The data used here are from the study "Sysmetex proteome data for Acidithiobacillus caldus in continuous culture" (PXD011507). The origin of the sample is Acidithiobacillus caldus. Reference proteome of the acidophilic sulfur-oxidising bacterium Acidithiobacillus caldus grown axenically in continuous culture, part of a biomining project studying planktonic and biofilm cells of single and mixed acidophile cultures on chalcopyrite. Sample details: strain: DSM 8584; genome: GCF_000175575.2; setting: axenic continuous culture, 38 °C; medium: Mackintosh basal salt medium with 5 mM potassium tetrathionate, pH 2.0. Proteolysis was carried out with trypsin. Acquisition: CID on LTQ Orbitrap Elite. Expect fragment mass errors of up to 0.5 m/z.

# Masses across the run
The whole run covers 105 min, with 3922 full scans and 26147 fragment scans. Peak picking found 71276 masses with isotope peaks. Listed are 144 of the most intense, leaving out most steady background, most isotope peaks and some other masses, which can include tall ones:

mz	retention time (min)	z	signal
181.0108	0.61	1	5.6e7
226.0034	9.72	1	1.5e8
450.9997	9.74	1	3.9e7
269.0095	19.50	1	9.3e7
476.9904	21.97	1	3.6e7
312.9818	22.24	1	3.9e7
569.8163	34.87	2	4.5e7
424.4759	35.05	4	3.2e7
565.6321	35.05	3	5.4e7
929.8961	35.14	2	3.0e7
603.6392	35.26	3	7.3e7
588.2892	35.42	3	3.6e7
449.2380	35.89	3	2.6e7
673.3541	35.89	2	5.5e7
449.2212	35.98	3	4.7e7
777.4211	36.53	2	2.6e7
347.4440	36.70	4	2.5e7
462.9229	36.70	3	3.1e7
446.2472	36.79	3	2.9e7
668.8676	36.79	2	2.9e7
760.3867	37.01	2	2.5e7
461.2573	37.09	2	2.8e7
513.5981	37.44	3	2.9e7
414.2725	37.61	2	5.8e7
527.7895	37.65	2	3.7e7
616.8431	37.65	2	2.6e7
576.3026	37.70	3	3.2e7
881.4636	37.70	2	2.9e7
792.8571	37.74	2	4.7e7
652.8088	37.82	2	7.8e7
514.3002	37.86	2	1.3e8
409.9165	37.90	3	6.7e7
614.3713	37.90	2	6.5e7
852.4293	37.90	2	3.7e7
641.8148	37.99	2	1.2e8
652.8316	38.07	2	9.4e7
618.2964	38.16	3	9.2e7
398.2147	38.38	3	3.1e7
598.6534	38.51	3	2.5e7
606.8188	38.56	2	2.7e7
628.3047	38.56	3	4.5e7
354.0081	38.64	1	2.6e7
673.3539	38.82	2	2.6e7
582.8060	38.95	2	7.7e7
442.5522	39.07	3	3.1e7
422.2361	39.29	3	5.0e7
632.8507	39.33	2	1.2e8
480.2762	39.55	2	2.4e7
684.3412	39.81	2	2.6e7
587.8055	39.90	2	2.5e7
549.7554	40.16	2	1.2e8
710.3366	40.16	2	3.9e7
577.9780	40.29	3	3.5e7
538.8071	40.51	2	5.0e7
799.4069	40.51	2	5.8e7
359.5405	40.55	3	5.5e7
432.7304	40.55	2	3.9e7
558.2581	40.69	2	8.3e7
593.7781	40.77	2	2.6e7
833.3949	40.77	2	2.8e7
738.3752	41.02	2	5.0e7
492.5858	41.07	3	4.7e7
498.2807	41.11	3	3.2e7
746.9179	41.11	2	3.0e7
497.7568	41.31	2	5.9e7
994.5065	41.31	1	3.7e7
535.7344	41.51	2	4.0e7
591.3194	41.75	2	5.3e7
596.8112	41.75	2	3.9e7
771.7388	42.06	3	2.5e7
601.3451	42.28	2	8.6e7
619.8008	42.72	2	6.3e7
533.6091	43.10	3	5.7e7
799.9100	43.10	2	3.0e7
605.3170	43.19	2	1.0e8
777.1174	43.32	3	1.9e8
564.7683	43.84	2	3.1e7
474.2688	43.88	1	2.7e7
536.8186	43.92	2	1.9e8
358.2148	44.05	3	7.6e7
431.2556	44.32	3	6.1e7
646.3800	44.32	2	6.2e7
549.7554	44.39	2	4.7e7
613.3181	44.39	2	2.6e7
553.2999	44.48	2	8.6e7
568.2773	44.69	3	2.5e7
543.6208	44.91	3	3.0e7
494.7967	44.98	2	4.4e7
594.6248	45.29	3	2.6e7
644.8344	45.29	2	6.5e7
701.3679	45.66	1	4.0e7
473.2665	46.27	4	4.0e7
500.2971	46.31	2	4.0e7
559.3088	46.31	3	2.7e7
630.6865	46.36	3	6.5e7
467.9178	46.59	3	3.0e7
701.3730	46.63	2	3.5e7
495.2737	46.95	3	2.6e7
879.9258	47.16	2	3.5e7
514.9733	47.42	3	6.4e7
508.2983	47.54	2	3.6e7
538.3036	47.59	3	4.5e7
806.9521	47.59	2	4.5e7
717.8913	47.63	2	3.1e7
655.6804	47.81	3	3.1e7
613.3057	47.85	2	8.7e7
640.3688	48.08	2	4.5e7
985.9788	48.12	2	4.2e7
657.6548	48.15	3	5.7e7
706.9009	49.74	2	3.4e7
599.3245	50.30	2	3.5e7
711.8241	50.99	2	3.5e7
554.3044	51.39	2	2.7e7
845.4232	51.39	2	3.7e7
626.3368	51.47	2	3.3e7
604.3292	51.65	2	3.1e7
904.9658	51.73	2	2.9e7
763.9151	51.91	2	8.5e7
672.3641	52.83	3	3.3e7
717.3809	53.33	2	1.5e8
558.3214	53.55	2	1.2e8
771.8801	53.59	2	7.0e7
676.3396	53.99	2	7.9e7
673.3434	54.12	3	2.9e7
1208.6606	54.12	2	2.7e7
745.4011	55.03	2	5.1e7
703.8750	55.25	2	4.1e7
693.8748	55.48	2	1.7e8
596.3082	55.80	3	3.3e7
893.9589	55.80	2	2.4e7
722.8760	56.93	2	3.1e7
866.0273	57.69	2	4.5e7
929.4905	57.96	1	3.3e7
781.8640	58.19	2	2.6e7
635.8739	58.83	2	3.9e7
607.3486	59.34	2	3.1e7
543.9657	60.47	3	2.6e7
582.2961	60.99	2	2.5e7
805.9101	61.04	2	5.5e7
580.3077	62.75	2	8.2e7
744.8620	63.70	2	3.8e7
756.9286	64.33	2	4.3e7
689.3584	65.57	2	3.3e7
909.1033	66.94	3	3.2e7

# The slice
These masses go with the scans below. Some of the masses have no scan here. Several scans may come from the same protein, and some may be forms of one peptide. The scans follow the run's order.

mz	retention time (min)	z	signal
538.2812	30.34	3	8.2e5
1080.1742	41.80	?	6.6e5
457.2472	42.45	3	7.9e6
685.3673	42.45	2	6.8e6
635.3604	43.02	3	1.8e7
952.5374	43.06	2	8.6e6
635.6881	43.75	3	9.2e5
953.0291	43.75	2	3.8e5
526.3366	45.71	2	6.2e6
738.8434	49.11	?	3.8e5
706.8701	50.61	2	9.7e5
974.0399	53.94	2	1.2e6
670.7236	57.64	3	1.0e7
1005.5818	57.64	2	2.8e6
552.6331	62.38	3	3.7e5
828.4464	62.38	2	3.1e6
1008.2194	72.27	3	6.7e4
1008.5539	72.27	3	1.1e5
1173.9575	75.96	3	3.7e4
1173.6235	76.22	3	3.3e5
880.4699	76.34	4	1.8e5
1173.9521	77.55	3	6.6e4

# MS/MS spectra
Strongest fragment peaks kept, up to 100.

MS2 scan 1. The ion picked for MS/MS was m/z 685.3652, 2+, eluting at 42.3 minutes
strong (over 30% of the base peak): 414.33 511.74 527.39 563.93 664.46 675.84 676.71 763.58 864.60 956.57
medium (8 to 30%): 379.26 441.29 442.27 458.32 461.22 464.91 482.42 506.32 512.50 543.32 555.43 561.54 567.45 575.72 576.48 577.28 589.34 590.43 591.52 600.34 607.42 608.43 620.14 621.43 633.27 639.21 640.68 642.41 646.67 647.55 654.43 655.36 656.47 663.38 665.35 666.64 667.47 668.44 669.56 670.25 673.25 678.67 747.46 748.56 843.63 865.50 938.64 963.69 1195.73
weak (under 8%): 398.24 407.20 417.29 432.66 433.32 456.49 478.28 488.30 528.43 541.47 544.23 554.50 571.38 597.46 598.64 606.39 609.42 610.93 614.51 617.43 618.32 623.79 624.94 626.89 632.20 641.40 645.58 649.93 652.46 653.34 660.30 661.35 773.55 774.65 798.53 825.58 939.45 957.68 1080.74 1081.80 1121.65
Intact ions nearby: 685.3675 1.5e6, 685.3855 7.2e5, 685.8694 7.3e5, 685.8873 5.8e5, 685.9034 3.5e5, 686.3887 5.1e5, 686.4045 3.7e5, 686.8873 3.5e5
ID: AGDYVTVHLPAAR, 99%
From: Efflux transporter periplasmic adaptor subunit (BAE27_11755, A0A1E7YKT4)
Assignments:
* 414.33 = y4
* 527.39 = y5
* 664.46 = y6
* 763.58 = y7
* 864.60 = y8
* 963.69 = y9
* 482.42 = y9++
* 563.93 = y10++
* 621.43 = y11++
* 649.93 = y12++
* 407.20 = b4
* 506.32 = b5
* 607.42 = b6
* 843.63 = b8
* 956.57 = b9
* 1195.73 = b12
* 488.30 = b5-H2O
* 589.34 = b6-H2O
* 825.58 = b8-H2O
* 938.64 = b9-H2O
* 379.26 = a4
* 478.28 = a5
* 528.43 = y5 M+1
* 590.43 = b6-H2O M+1
* 665.35 = y6 M+1
* 865.50 = y8 M+1
* 957.68 = b9 M+1

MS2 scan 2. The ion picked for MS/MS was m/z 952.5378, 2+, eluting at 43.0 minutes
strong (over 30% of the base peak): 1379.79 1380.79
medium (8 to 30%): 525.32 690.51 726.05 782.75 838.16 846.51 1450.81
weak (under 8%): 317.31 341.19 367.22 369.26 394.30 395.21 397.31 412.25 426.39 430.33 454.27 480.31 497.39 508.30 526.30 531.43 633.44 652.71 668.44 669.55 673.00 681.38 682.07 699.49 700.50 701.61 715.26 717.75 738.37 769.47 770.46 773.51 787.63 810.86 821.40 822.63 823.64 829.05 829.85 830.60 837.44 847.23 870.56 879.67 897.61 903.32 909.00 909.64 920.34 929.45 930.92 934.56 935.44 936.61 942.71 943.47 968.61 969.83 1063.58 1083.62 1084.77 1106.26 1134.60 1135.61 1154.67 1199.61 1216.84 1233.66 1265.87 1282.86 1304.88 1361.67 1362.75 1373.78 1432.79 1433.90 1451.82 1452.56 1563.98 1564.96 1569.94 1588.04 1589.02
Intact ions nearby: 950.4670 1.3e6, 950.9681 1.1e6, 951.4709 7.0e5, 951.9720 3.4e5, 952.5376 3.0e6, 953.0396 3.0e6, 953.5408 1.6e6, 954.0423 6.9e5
ID: VIQIAPQADAQTHTIAVK, 99%
From: Efflux transporter periplasmic adaptor subunit (BAE27_11755, A0A1E7YKT4)
Assignments:
* 531.43 = y5
* 668.44 = y6
* 769.47 = y7
* 897.61 = y8
* 968.61 = y9
* 1083.62 = y10
* 1154.67 = y11
* 1379.79 = y13
* 690.51 = y13++
* 1450.81 = y14
* 726.05 = y14++
* 1563.98 = y15
* 782.75 = y15++
* 846.51 = y16++
* 341.19 = b3
* 454.27 = b4
* 525.32 = b5
* 1373.78 = b13
* 412.25 = y4-H2O
* 1361.67 = y13-H2O
* 773.51 = y15-H2O++
* 508.30 = b5-NH3
* 426.39 = a4
* 497.39 = a5
* 943.47 = precursor-H2O++
* 526.30 = b5 M+1
* 669.55 = y6 M+1
* 770.46 = y7 M+1
* 1084.77 = y10 M+1
* 1380.79 = y13 M+1
* 1451.82 = y14 M+1
* 1564.96 = y15 M+1

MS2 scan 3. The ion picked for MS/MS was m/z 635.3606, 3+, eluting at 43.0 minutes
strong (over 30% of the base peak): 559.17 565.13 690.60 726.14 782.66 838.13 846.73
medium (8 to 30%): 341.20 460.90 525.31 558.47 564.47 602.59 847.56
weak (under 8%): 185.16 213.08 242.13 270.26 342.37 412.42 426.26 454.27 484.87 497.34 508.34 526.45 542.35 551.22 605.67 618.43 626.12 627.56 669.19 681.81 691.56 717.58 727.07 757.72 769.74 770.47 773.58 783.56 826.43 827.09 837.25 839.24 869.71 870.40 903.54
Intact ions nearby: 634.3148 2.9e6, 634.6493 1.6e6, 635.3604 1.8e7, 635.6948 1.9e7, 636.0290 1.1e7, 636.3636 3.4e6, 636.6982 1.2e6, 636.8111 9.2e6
The same neutral mass as scan 2, in a different charge state and at about the same time. Shared peaks include that scan's b3, b4, b5, y13++, y14++, y15++ and y16++.
ID: VIQIAPQADAQTHTIAVK, 90%
From: Efflux transporter periplasmic adaptor subunit (BAE27_11755, A0A1E7YKT4)
Assignments:
* 484.87 = y9++
* 690.60 = y13++
* 460.90 = y13+++
* 726.14 = y14++
* 782.66 = y15++
* 846.73 = y16++
* 602.59 = y17+++
* 213.08 = b2
* 341.20 = b3
* 454.27 = b4
* 525.31 = b5
* 508.34 = b5-NH3
* 526.45 = b5 M+1

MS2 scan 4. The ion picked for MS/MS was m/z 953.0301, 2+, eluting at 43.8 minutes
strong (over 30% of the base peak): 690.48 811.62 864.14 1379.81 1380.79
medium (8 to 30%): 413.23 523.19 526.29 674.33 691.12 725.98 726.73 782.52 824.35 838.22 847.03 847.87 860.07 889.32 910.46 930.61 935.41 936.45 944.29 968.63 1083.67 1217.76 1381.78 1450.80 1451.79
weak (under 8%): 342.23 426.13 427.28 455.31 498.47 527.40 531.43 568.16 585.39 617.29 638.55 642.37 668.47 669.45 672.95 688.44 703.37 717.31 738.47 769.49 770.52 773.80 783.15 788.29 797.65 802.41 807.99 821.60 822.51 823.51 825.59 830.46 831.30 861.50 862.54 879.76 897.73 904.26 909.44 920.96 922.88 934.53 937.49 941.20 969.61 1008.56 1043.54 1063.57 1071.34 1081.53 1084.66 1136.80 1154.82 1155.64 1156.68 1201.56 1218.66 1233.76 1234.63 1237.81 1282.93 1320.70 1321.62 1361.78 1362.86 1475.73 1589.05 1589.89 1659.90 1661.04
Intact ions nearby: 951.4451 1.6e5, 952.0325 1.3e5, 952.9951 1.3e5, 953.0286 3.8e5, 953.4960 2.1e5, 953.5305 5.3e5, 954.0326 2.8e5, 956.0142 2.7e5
Compared with scan 2, this peptide measures about 0.98 Da heavier. Shared peaks include scan 2's y9, y10, y11, y13, y13++, y14, y14++ and y15++.
ID: VIQ(+0.98)IAPQADAQTHTIAVK, 99%
From: Efflux transporter periplasmic adaptor subunit (BAE27_11755, A0A1E7YKT4)
Assignments:
* 531.43 = y5
* 668.47 = y6
* 769.49 = y7
* 968.63 = y9
* 1083.67 = y10
* 1154.82 = y11
* 1379.81 = y13
* 690.48 = y13++
* 1450.80 = y14
* 725.98 = y14++
* 782.52 = y15++
* 847.03 = y16++
* 342.23 = b3
* 455.31 = b4
* 526.29 = b5
* 822.51 = b8
* 1008.56 = b10
* 1237.81 = b12
* 1475.73 = b14
* 1659.90 = b16
* 1361.78 = y13-H2O
* 838.22 = y16-H2O++
* 427.28 = a4
* 498.47 = a5
* 944.29 = precursor-H2O++
* 527.40 = b5 M+1
* 770.52 = y7 M+1
* 969.61 = y9 M+1
* 1084.66 = y10 M+1
* 1155.64 = y11 M+1
* 1380.79 = y13 M+1
* 1451.79 = y14 M+1
* 1661.04 = b16 M+1

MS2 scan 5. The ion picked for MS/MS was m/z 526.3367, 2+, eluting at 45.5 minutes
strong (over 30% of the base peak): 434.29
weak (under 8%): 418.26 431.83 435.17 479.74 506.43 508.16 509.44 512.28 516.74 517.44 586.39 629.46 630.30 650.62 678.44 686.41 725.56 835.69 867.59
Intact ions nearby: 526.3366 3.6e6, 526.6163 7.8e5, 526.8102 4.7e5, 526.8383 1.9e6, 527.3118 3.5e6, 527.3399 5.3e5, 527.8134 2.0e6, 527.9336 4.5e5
ID: unassigned

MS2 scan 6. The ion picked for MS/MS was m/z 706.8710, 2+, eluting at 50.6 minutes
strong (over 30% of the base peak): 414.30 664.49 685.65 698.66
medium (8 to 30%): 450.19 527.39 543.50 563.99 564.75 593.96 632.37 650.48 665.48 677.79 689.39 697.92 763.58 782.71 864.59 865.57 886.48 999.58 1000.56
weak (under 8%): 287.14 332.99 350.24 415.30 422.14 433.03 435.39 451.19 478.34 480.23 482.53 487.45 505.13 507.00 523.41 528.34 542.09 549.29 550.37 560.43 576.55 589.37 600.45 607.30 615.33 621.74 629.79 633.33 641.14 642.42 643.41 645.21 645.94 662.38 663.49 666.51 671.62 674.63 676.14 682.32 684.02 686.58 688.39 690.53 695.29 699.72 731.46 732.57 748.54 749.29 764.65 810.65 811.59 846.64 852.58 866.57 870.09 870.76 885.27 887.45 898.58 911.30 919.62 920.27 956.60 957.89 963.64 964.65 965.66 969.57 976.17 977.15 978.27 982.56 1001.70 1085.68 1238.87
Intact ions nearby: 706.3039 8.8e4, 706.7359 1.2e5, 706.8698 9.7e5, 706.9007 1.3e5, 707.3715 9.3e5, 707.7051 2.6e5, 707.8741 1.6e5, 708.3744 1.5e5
Compared with scan 1, the neutral mass is about 43.01 Da heavier. Recurring here: scan 1's y4, y5, y6, y7, y8, y9 and y10++. Moved by the same mass: scan 1's b4 to 450.19, b5 to 549.29, b8 to 886.48, b9 to 999.58.
ID: (+43.01)-AGDYVTVHLPAAR, 75%
From: Efflux transporter periplasmic adaptor subunit (BAE27_11755, A0A1E7YKT4), if the peptide is right
Assignments:
* 414.30 = y4
* 527.39 = y5
* 664.49 = y6
* 763.58 = y7
* 864.59 = y8
* 963.64 = y9
* 563.99 = y10++
* 287.14 = b3
* 450.19 = b4
* 549.29 = b5
* 886.48 = b8
* 999.58 = b9
* 846.64 = y8-H2O
* 632.37 = b6-H2O
* 731.46 = b7-H2O
* 697.92 = precursor-H2O++
* 415.30 = y4 M+1
* 451.19 = b4 M+1
* 528.34 = y5 M+1
* 550.37 = b5 M+1
* 633.33 = b6-H2O M+1
* 665.48 = y6 M+1
* 732.57 = b7-H2O M+1
* 764.65 = y7 M+1
* 865.57 = y8 M+1
* 887.45 = b8 M+1
* 964.65 = y9 M+1
* 1000.56 = b9 M+1

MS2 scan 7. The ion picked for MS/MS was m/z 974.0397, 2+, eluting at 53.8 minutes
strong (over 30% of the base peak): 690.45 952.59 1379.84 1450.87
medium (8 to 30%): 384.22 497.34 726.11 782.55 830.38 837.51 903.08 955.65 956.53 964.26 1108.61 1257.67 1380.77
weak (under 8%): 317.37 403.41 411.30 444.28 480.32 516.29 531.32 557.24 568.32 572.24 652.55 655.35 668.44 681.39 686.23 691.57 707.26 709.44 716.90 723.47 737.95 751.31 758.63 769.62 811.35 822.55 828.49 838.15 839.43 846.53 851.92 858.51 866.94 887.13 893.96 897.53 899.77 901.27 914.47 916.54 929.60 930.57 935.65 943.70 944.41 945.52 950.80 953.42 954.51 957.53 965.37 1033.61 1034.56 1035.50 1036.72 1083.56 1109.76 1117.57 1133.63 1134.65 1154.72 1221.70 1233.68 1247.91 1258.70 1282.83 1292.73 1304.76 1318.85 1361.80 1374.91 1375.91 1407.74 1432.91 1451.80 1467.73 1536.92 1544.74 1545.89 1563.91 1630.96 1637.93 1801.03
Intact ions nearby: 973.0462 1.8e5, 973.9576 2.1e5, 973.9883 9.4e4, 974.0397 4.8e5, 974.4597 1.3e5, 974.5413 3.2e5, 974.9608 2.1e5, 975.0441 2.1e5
Relative to scan 2, the neutral mass is about 43.00 Da heavier. The peaks in common include scan 2's y10, y11, y13, y13++, y14, y14++, y15 and y15++. Moved by the same mass: scan 2's b3 to 384.22, b4 to 497.34, b5 to 568.32.
ID: (+43.01)-VIQIAPQADAQTHTIAVK, 90%
From: Efflux transporter periplasmic adaptor subunit (BAE27_11755, A0A1E7YKT4)
Assignments:
* 317.37 = y3
* 531.32 = y5
* 668.44 = y6
* 769.62 = y7
* 897.53 = y8
* 1083.56 = y10
* 1154.72 = y11
* 1282.83 = y12
* 1379.84 = y13
* 690.45 = y13++
* 1450.87 = y14
* 726.11 = y14++
* 1563.91 = y15
* 782.55 = y15++
* 903.08 = y17++
* 384.22 = b3
* 497.34 = b4
* 568.32 = b5
* 1630.96 = b15
* 1801.03 = b17
* 1361.80 = y13-H2O
* 1432.91 = y14-H2O
* 837.51 = y16-H2O++
* 480.32 = b4-NH3
* 1033.61 = b10-NH3
* 1380.77 = y13 M+1
* 1451.80 = y14 M+1

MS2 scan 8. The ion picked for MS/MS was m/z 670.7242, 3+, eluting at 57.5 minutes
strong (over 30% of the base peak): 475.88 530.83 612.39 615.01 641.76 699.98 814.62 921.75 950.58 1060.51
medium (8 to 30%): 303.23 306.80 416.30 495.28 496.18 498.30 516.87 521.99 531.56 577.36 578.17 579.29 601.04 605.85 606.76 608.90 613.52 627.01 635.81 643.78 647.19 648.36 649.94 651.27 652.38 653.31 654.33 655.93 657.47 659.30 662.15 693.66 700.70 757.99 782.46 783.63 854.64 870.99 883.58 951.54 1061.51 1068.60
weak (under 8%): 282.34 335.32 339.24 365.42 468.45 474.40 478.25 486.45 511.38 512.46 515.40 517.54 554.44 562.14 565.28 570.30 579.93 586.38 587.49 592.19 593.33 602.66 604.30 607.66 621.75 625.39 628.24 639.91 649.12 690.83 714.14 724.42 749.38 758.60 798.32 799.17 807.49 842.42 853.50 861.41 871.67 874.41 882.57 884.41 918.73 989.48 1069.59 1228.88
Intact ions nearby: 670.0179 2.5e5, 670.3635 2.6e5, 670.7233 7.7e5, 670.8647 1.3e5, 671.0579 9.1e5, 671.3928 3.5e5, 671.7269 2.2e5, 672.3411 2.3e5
ID: APTLIEVHQAPALGPVLGAR, 99%
From: Efflux transporter periplasmic adaptor subunit (BAE27_11755, A0A1E7YKT4)
Assignments:
* 303.23 = y3
* 416.30 = y4
* 515.40 = y5
* 612.39 = y6
* 306.80 = y6++
* 782.46 = y8
* 853.50 = y9
* 950.58 = y10
* 475.88 = y10++
* 511.38 = y11++
* 643.78 = y13++
* 693.66 = y14++
* 757.99 = y15++
* 814.62 = y16++
* 870.99 = y17++
* 921.75 = y18++
* 647.19 = y19+++
* 625.39 = b6
* 724.42 = b7
* 861.41 = b8
* 989.48 = b9
* 495.28 = b9++
* 1060.51 = b10
* 530.83 = b10++
* 579.29 = b11++
* 699.98 = b14++
* 854.64 = b17++
* 918.73 = b19++
* 498.30 = y5-NH3
* 652.38 = y7-NH3
* 478.25 = b5-H2O
* 521.99 = b10-H2O++
* 605.85 = b12-H2O++
* 615.01 = b12++ or y18+++
* 613.52 = y6 M+1
* 783.63 = y8 M+1
* 951.54 = y10 M+1
* 1061.51 = b10 M+1

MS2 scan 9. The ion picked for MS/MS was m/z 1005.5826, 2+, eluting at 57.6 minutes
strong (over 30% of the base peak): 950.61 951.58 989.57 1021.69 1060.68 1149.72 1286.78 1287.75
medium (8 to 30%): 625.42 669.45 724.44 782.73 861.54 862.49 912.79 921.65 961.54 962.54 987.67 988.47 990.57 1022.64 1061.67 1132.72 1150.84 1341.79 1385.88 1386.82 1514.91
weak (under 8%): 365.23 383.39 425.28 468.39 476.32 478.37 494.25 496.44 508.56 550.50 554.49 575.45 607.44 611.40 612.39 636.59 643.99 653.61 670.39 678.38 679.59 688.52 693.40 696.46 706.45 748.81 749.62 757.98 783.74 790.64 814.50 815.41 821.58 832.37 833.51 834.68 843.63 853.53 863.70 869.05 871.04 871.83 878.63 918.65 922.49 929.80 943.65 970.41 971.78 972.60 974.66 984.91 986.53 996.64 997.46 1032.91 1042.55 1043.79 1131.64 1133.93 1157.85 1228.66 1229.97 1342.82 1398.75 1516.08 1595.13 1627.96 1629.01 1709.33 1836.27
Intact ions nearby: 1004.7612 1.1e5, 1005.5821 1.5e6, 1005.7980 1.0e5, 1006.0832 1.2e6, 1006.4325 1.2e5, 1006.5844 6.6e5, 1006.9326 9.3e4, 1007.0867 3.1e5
Same neutral mass as scan 8, at another charge and at about the same time. Shared peaks include that scan's y9, y10, y13++, y14++, y15++, y16++, y17++ and y18++.
ID: APTLIEVHQAPALGPVLGAR, 99%
From: Efflux transporter periplasmic adaptor subunit (BAE27_11755, A0A1E7YKT4)
Assignments:
* 612.39 = y6
* 669.45 = y7
* 782.73 = y8
* 853.53 = y9
* 950.61 = y10
* 1021.69 = y11
* 1149.72 = y12
* 575.45 = y12++
* 1286.78 = y13
* 643.99 = y13++
* 1385.88 = y14
* 693.40 = y14++
* 1514.91 = y15
* 757.98 = y15++
* 1627.96 = y16
* 814.50 = y16++
* 871.04 = y17++
* 921.65 = y18++
* 383.39 = b4
* 496.44 = b5
* 625.42 = b6
* 724.44 = b7
* 861.54 = b8
* 989.57 = b9
* 1060.68 = b10
* 1228.66 = b12
* 1341.79 = b13
* 1398.75 = b14
* 1132.72 = y12-NH3
* 912.79 = y18-H2O++
* 365.23 = b4-H2O
* 478.37 = b5-H2O
* 607.44 = b6-H2O
* 706.45 = b7-H2O
* 843.63 = b8-H2O
* 1042.55 = b10-H2O
* 468.39 = a5
* 696.46 = a7
* 833.51 = a8
* 961.54 = a9
* 996.64 = precursor-H2O++
* 670.39 = y7 M+1
* 783.74 = y8 M+1
* 862.49 = b8 M+1
* 951.58 = y10 M+1
* 990.57 = b9 M+1
* 1022.64 = y11 M+1
* 1061.67 = b10 M+1
* 1150.84 = y12 M+1
* 1287.75 = y13 M+1
* 1342.82 = b13 M+1
* 1386.82 = y14 M+1
* 1516.08 = y15 M+1
* 1629.01 = y16 M+1

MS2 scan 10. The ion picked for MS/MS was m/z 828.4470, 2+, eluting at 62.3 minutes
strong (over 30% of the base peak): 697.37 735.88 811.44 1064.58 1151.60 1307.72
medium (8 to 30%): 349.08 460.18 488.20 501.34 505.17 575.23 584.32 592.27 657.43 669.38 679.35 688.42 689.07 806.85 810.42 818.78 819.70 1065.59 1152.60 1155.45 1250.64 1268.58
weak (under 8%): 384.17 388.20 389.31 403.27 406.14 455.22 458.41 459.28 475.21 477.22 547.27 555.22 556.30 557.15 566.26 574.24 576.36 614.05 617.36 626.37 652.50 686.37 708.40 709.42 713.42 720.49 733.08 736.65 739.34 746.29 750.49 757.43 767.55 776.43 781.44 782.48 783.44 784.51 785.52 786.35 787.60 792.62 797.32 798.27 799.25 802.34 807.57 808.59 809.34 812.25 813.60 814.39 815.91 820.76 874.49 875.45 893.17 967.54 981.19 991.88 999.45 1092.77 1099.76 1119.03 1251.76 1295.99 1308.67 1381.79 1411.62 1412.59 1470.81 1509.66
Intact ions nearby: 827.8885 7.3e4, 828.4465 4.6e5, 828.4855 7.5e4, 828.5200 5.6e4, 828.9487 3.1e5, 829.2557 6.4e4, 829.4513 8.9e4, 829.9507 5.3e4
ID: NAYGVSPFYGVILQK, 99%
From: Efflux transporter periplasmic adaptor subunit (BAE27_11755, A0A1E7YKT4)
Assignments:
* 501.34 = y4
* 657.43 = y6
* 967.54 = y8
* 1064.58 = y9
* 1151.60 = y10
* 1250.64 = y11
* 1307.72 = y12
* 1470.81 = y13
* 735.88 = y13++
* 349.08 = b3
* 406.14 = b4
* 505.17 = b5
* 592.27 = b6
* 999.45 = b9
* 1155.45 = b11
* 1268.58 = b12
* 1381.79 = b13
* 1509.66 = b14
* 488.20 = b5-NH3
* 574.24 = b6-H2O
* 575.23 = b6-NH3
* 477.22 = a5
* 1065.59 = y9 M+1
* 1152.60 = y10 M+1
* 1251.76 = y11 M+1
* 1308.67 = y12 M+1

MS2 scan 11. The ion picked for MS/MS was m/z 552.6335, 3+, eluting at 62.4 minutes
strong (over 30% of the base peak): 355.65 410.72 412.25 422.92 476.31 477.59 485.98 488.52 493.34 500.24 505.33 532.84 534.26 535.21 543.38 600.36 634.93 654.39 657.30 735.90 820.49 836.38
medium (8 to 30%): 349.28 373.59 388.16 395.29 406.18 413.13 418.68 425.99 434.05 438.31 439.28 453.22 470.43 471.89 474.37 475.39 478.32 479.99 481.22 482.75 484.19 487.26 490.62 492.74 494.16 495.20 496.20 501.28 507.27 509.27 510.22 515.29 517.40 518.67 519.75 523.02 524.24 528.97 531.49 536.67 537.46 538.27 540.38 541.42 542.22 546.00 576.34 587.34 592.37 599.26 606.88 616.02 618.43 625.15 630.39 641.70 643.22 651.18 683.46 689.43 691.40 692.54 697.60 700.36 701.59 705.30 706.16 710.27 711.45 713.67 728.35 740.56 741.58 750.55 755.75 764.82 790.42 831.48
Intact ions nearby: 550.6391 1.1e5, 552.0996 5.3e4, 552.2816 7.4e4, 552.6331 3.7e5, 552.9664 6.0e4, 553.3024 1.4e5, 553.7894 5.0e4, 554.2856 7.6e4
The same neutral mass as scan 10, in a different charge state and at about the same time. The peaks in common include that scan's b4, b5, y4, y6 and y13++.
ID: NAYGVSPFYGVILQK, 99%
From: Efflux transporter periplasmic adaptor subunit (BAE27_11755, A0A1E7YKT4)
Assignments:
* 501.28 = y4
* 600.36 = y5
* 657.30 = y6
* 820.49 = y7
* 410.72 = y7++
* 532.84 = y9++
* 576.34 = y10++
* 654.39 = y12++
* 735.90 = y13++
* 406.18 = b4
* 505.33 = b5
* 836.38 = b8
* 418.68 = b8++
* 500.24 = b9++
* 634.93 = b12++
* 487.26 = b5-H2O
* 388.16 = y3 or b4-H2O

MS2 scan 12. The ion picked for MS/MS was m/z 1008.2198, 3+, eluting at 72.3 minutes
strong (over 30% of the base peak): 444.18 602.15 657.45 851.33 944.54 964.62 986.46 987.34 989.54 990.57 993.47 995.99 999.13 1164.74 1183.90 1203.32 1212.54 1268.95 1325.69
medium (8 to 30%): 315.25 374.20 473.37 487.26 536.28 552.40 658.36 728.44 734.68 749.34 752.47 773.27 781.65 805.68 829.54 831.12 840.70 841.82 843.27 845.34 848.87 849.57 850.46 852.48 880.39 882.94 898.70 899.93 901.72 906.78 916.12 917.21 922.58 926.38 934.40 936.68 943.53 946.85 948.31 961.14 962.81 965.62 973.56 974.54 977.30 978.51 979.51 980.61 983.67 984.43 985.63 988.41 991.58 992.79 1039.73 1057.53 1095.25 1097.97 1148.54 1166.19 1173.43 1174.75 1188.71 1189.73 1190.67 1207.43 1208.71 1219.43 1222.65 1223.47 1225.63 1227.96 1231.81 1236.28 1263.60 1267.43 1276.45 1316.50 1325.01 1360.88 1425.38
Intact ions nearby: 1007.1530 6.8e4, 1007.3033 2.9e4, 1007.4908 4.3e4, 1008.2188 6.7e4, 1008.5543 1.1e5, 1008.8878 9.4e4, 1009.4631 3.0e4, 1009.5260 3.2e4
ID: VQYVAGPAGTPVRGDEVVVALDTAGLLAQR, 99%
From: Efflux transporter periplasmic adaptor subunit (BAE27_11755, A0A1E7YKT4)
Assignments:
* 374.20 = y3
* 487.26 = y4
* 657.45 = y6
* 728.44 = y7
* 829.54 = y8
* 1057.53 = y10
* 1203.32 = y24++
* 1231.81 = y25++
* 1267.43 = y26++
* 898.70 = b18++
* 948.31 = b19++
* 983.67 = b20++
* 1183.90 = b24++
* 1212.54 = b25++
* 1268.95 = b26++
* 1325.69 = b27++
* 1360.88 = b28++
* 944.54 = y9 or b10
* 658.36 = y6 M+1

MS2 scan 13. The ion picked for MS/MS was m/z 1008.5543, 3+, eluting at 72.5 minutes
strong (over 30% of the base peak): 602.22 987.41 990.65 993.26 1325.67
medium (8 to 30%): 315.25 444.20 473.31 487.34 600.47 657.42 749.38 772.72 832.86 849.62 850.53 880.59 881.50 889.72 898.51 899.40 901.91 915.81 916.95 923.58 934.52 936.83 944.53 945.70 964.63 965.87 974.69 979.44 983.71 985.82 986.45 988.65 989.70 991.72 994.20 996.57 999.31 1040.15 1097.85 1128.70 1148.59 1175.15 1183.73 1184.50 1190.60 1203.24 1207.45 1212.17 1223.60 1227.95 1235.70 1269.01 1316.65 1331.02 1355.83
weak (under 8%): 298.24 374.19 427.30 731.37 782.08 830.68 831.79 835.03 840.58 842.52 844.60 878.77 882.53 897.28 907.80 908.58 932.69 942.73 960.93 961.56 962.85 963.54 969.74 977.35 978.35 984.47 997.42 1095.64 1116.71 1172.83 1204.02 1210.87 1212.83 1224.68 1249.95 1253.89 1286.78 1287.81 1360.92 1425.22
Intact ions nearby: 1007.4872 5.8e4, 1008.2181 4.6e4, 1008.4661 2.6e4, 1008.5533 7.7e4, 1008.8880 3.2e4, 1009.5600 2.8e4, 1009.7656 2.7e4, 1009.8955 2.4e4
ID: VQYVAGPAGTPVRGDEVVVALDTAGLLAQR as its M+1 isotope, 85%; else VQ(+0.98)YVAGPAGTPVRGDEVVVALDTAGLLAQR, 10%
The extra dalton could be deamidation or an isotope peak.
From: Efflux transporter periplasmic adaptor subunit (BAE27_11755, A0A1E7YKT4)
Assignments (best match):
* 487.34 = y4
* 600.47 = y5
* 657.42 = y6
* 1128.70 = y11
* 1227.95 = y12
* 898.51 = b18++
* 983.71 = b20++
* 1097.85 = b22++
* 1148.59 = b23++
* 1183.73 = b24++
* 1212.17 = b25++
* 1269.01 = b26++
* 1325.67 = b27++
* 1360.92 = b28++
* 974.69 = b20-H2O++
* 944.53 = y9 or b10
* 1040.15 = y20++ or b21++
* 1203.24 = y24++ or b25-H2O++

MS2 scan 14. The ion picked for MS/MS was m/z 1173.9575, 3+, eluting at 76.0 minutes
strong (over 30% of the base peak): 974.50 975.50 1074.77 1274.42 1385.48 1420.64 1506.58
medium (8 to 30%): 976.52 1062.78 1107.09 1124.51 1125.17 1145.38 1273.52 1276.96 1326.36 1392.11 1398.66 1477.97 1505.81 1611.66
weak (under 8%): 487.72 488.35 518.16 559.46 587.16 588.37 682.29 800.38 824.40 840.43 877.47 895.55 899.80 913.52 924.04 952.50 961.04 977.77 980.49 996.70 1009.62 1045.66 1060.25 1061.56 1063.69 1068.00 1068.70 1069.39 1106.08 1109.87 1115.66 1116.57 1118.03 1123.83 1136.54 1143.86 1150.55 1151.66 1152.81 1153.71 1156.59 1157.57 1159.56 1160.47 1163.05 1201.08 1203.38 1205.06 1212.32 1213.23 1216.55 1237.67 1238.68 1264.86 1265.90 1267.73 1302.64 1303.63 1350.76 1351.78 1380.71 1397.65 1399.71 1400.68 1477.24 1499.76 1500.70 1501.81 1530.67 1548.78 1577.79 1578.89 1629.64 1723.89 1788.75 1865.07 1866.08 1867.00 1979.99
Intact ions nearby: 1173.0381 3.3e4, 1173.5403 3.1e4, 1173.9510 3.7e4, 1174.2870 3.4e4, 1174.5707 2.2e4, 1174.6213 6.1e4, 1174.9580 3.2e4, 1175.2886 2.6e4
ID: LGEPLGNGMVQ(+0.98)VLSGLRPGEIVVNDPPAGIGSGYR, 70%; else LGEPLGN(+0.98)GMVQVLSGLRPGEIVVNDPPAGIGSGYR, 15%
The fragments leave the site open.
From: Efflux transporter periplasmic adaptor subunit (BAE27_11755, A0A1E7YKT4)
Assignments (best match):
* 877.47 = y9
* 974.50 = y10
* 1302.64 = y13
* 1062.78 = y21++
* 1106.08 = y22++
* 1212.32 = y24++
* 1276.96 = y25++
* 1326.36 = y26++
* 1392.11 = y27++
* 1420.64 = y28++
* 1477.24 = y29++
* 1505.81 = y30++
* 1060.25 = b21++
* 1273.52 = b25++
* 1548.78 = b16-H2O
* 975.50 = y10 M+1
* 1303.63 = y13 M+1

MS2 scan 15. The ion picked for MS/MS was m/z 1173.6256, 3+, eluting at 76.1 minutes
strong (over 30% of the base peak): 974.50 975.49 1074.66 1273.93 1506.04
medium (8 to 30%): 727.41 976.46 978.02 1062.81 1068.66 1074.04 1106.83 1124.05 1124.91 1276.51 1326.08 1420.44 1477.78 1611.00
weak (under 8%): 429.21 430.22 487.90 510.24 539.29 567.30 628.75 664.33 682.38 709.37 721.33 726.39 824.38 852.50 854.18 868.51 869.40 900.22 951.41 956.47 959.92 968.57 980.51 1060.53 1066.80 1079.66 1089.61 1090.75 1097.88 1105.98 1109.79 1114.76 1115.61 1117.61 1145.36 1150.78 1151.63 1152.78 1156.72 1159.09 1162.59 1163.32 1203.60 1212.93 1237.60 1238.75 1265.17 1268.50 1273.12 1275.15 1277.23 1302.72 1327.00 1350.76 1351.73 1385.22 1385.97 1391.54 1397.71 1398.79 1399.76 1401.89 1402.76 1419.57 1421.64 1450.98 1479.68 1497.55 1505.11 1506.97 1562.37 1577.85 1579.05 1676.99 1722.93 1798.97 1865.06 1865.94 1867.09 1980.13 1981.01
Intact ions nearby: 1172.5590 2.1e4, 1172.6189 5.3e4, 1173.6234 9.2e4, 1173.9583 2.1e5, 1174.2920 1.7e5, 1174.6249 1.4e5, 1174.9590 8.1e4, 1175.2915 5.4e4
ID: LGEPLGNGMVQVLSGLRPGEIVVNDPPAGIGSGYR, 99%
From: Efflux transporter periplasmic adaptor subunit (BAE27_11755, A0A1E7YKT4)
Assignments:
* 539.29 = y5
* 709.37 = y7
* 974.50 = y10
* 1089.61 = y11
* 1203.60 = y12
* 1302.72 = y13
* 1401.89 = y14
* 1062.81 = y21++
* 1162.59 = y23++
* 1276.51 = y25++
* 1326.08 = y26++
* 1074.04 = y32+++
* 510.24 = b5
* 567.30 = b6
* 956.47 = y10-H2O
* 664.33 = b7-NH3
* 721.33 = b8-NH3
* 1068.66 = a11 or y32-NH3+++
* 975.49 = y10 M+1
* 1402.76 = y14 M+1

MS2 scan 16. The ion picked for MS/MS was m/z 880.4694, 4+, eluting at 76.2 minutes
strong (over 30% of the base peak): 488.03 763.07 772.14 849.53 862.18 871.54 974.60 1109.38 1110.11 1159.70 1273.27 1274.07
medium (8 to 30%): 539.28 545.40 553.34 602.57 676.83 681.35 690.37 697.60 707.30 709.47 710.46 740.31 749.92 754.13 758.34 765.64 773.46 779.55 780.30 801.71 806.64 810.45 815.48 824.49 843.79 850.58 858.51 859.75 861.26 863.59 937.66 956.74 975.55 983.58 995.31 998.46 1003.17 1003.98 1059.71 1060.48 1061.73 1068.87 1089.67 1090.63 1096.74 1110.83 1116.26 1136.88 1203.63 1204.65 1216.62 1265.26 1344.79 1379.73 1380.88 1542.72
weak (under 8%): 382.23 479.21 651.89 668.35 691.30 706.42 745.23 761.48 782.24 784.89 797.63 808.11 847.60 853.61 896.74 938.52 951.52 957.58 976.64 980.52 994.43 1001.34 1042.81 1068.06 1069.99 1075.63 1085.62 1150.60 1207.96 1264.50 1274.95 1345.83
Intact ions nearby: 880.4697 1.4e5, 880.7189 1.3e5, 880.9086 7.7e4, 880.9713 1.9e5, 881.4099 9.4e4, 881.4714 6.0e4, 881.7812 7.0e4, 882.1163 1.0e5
The same neutral mass as scan 15, in a different charge state and at about the same time. Shared peaks include scan 15's y5, y7, y10, y11 and y12.
ID: LGEPLGNGMVQVLSGLRPGEIVVNDPPAGIGSGYR, 90%
From: Efflux transporter periplasmic adaptor subunit (BAE27_11755, A0A1E7YKT4)
Assignments:
* 539.28 = y5
* 709.47 = y7
* 780.30 = y8
* 974.60 = y10
* 488.03 = y10++
* 1089.67 = y11
* 545.40 = y11++
* 1203.63 = y12
* 602.57 = y12++
* 1003.98 = y30+++
* 681.35 = b7
* 1096.74 = b11
* 1003.17 = b20++
* 1059.71 = b21++
* 1109.38 = b22++
* 1273.27 = b25++
* 951.52 = b10-NH3
* 975.55 = y10 M+1
* 1090.63 = y11 M+1
* 1204.65 = y12 M+1

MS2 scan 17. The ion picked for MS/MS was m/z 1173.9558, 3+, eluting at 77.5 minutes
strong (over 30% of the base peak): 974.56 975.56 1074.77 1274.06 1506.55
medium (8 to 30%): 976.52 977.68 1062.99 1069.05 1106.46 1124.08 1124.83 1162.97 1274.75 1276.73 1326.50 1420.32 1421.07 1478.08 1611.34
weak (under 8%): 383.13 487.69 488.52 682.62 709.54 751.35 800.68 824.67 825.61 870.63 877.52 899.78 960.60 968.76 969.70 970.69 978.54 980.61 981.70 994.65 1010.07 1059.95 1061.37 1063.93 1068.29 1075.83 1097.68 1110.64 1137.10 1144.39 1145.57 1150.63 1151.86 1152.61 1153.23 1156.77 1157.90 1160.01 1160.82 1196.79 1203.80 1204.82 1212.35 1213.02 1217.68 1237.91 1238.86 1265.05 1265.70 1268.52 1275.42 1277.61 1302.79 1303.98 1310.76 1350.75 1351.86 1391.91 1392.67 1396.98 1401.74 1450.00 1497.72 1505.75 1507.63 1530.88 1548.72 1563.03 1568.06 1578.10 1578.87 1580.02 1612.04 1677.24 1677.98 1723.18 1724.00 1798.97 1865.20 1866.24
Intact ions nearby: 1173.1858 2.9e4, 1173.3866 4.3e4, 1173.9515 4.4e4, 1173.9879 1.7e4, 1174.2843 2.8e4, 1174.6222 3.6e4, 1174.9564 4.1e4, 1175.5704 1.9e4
Against scan 15, the neutral mass is about 0.99 Da heavier. Recurring here: scan 15's y10, y13, y14, y21++, y23++, y25++ and y26++.
ID: LGEPLGNGMVQ(+0.98)VLSGLRPGEIVVNDPPAGIGSGYR, 70%
From: Efflux transporter periplasmic adaptor subunit (BAE27_11755, A0A1E7YKT4), if the peptide is right
Assignments:
* 877.52 = y9
* 974.56 = y10
* 1302.79 = y13
* 1401.74 = y14
* 1062.99 = y21++
* 1106.46 = y22++
* 1162.97 = y23++
* 1212.35 = y24++
* 1276.73 = y25++
* 1326.50 = y26++
* 1391.91 = y27++
* 1420.32 = y28++
* 1505.75 = y30++
* 1196.79 = b12
* 1274.06 = b25++
* 975.56 = y10 M+1
* 1303.98 = y13 M+1

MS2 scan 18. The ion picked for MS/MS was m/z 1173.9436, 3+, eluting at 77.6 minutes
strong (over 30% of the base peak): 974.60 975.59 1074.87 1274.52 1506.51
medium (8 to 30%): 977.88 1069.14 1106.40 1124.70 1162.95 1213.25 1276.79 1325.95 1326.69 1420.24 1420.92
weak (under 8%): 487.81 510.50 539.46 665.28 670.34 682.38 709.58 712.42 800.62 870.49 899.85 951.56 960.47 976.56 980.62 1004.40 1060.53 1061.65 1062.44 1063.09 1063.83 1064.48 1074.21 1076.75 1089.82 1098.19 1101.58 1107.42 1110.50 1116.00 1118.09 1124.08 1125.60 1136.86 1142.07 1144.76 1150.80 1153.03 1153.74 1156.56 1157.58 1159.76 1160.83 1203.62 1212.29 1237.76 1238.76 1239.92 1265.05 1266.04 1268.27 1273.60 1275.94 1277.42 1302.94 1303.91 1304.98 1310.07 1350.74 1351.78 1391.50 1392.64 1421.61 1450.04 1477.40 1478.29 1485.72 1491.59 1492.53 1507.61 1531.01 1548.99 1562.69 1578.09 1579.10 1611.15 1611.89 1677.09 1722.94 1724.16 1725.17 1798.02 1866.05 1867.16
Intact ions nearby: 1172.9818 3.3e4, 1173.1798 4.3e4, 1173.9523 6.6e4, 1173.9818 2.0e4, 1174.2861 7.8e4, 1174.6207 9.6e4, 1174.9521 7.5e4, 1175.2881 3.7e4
Against scan 15, the neutral mass is about 0.95 Da heavier. Recurring here: scan 15's y10, y12, y23++ and y26++.
ID: LGEPLGN(+0.98)GMVQVLSGLRPGEIVVNDPPAGIGSGYR, 75%
From: Efflux transporter periplasmic adaptor subunit (BAE27_11755, A0A1E7YKT4), if the peptide is right
Assignments:
* 974.60 = y10
* 1203.62 = y12
* 1798.02 = y18
* 977.88 = y19++
* 1106.40 = y22++
* 1162.95 = y23++
* 1212.29 = y24++
* 1325.95 = y26++
* 1420.24 = y28++
* 1477.40 = y29++
* 682.38 = b7
* 870.49 = b9
* 1722.94 = b17
* 975.59 = y10 M+1

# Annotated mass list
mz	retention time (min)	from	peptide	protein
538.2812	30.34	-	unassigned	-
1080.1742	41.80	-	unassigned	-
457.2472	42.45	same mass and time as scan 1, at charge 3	AGDYVTVHLPAAR	Efflux transporter periplasmic adaptor subunit (A0A1E7YKT4)
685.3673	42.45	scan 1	AGDYVTVHLPAAR	Efflux transporter periplasmic adaptor subunit (A0A1E7YKT4)
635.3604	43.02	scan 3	VIQIAPQADAQTHTIAVK	Efflux transporter periplasmic adaptor subunit (A0A1E7YKT4)
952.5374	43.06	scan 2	VIQIAPQADAQTHTIAVK	Efflux transporter periplasmic adaptor subunit (A0A1E7YKT4)
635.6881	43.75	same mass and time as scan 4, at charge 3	VIQ(+0.98)IAPQADAQTHTIAVK	Efflux transporter periplasmic adaptor subunit (A0A1E7YKT4)
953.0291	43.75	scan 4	VIQ(+0.98)IAPQADAQTHTIAVK	Efflux transporter periplasmic adaptor subunit (A0A1E7YKT4)
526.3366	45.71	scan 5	unassigned	-
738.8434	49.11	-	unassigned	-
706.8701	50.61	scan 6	(+43.01)-AGDYVTVHLPAAR (uncertain)	Efflux transporter periplasmic adaptor subunit (A0A1E7YKT4), if the peptide is right
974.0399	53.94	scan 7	(+43.01)-VIQIAPQADAQTHTIAVK	Efflux transporter periplasmic adaptor subunit (A0A1E7YKT4)
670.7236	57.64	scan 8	APTLIEVHQAPALGPVLGAR	Efflux transporter periplasmic adaptor subunit (A0A1E7YKT4)
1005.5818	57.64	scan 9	APTLIEVHQAPALGPVLGAR	Efflux transporter periplasmic adaptor subunit (A0A1E7YKT4)
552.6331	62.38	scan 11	NAYGVSPFYGVILQK	Efflux transporter periplasmic adaptor subunit (A0A1E7YKT4)
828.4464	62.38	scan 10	NAYGVSPFYGVILQK	Efflux transporter periplasmic adaptor subunit (A0A1E7YKT4)
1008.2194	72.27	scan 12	VQYVAGPAGTPVRGDEVVVALDTAGLLAQR	Efflux transporter periplasmic adaptor subunit (A0A1E7YKT4)
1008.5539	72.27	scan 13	VQYVAGPAGTPVRGDEVVVALDTAGLLAQR as its M+1 isotope	Efflux transporter periplasmic adaptor subunit (A0A1E7YKT4)
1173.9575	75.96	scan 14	LGEPLGNGMVQ(+0.98)VLSGLRPGEIVVNDPPAGIGSGYR (site uncertain)	Efflux transporter periplasmic adaptor subunit (A0A1E7YKT4)
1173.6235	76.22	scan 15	LGEPLGNGMVQVLSGLRPGEIVVNDPPAGIGSGYR	Efflux transporter periplasmic adaptor subunit (A0A1E7YKT4)
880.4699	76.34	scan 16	LGEPLGNGMVQVLSGLRPGEIVVNDPPAGIGSGYR	Efflux transporter periplasmic adaptor subunit (A0A1E7YKT4)
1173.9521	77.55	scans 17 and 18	LGEPLGN(+0.98)GMVQVLSGLRPGEIVVNDPPAGIGSGYR (uncertain)	Efflux transporter periplasmic adaptor subunit (A0A1E7YKT4), if the peptide is right

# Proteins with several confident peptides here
- Scans 1, 2, 3, 4, 7, 8, 9, 10, 11, 12, 13, 14, 15 and 16: 6 peptides of Efflux transporter periplasmic adaptor subunit (BAE27_11755, A0A1E7YKT4). These scans cover residues 27-46, 63-92, 184-198, 254-271, 282-294 and 331-365 of its 374 residues. Scans 6, 17 and 18 may belong here too.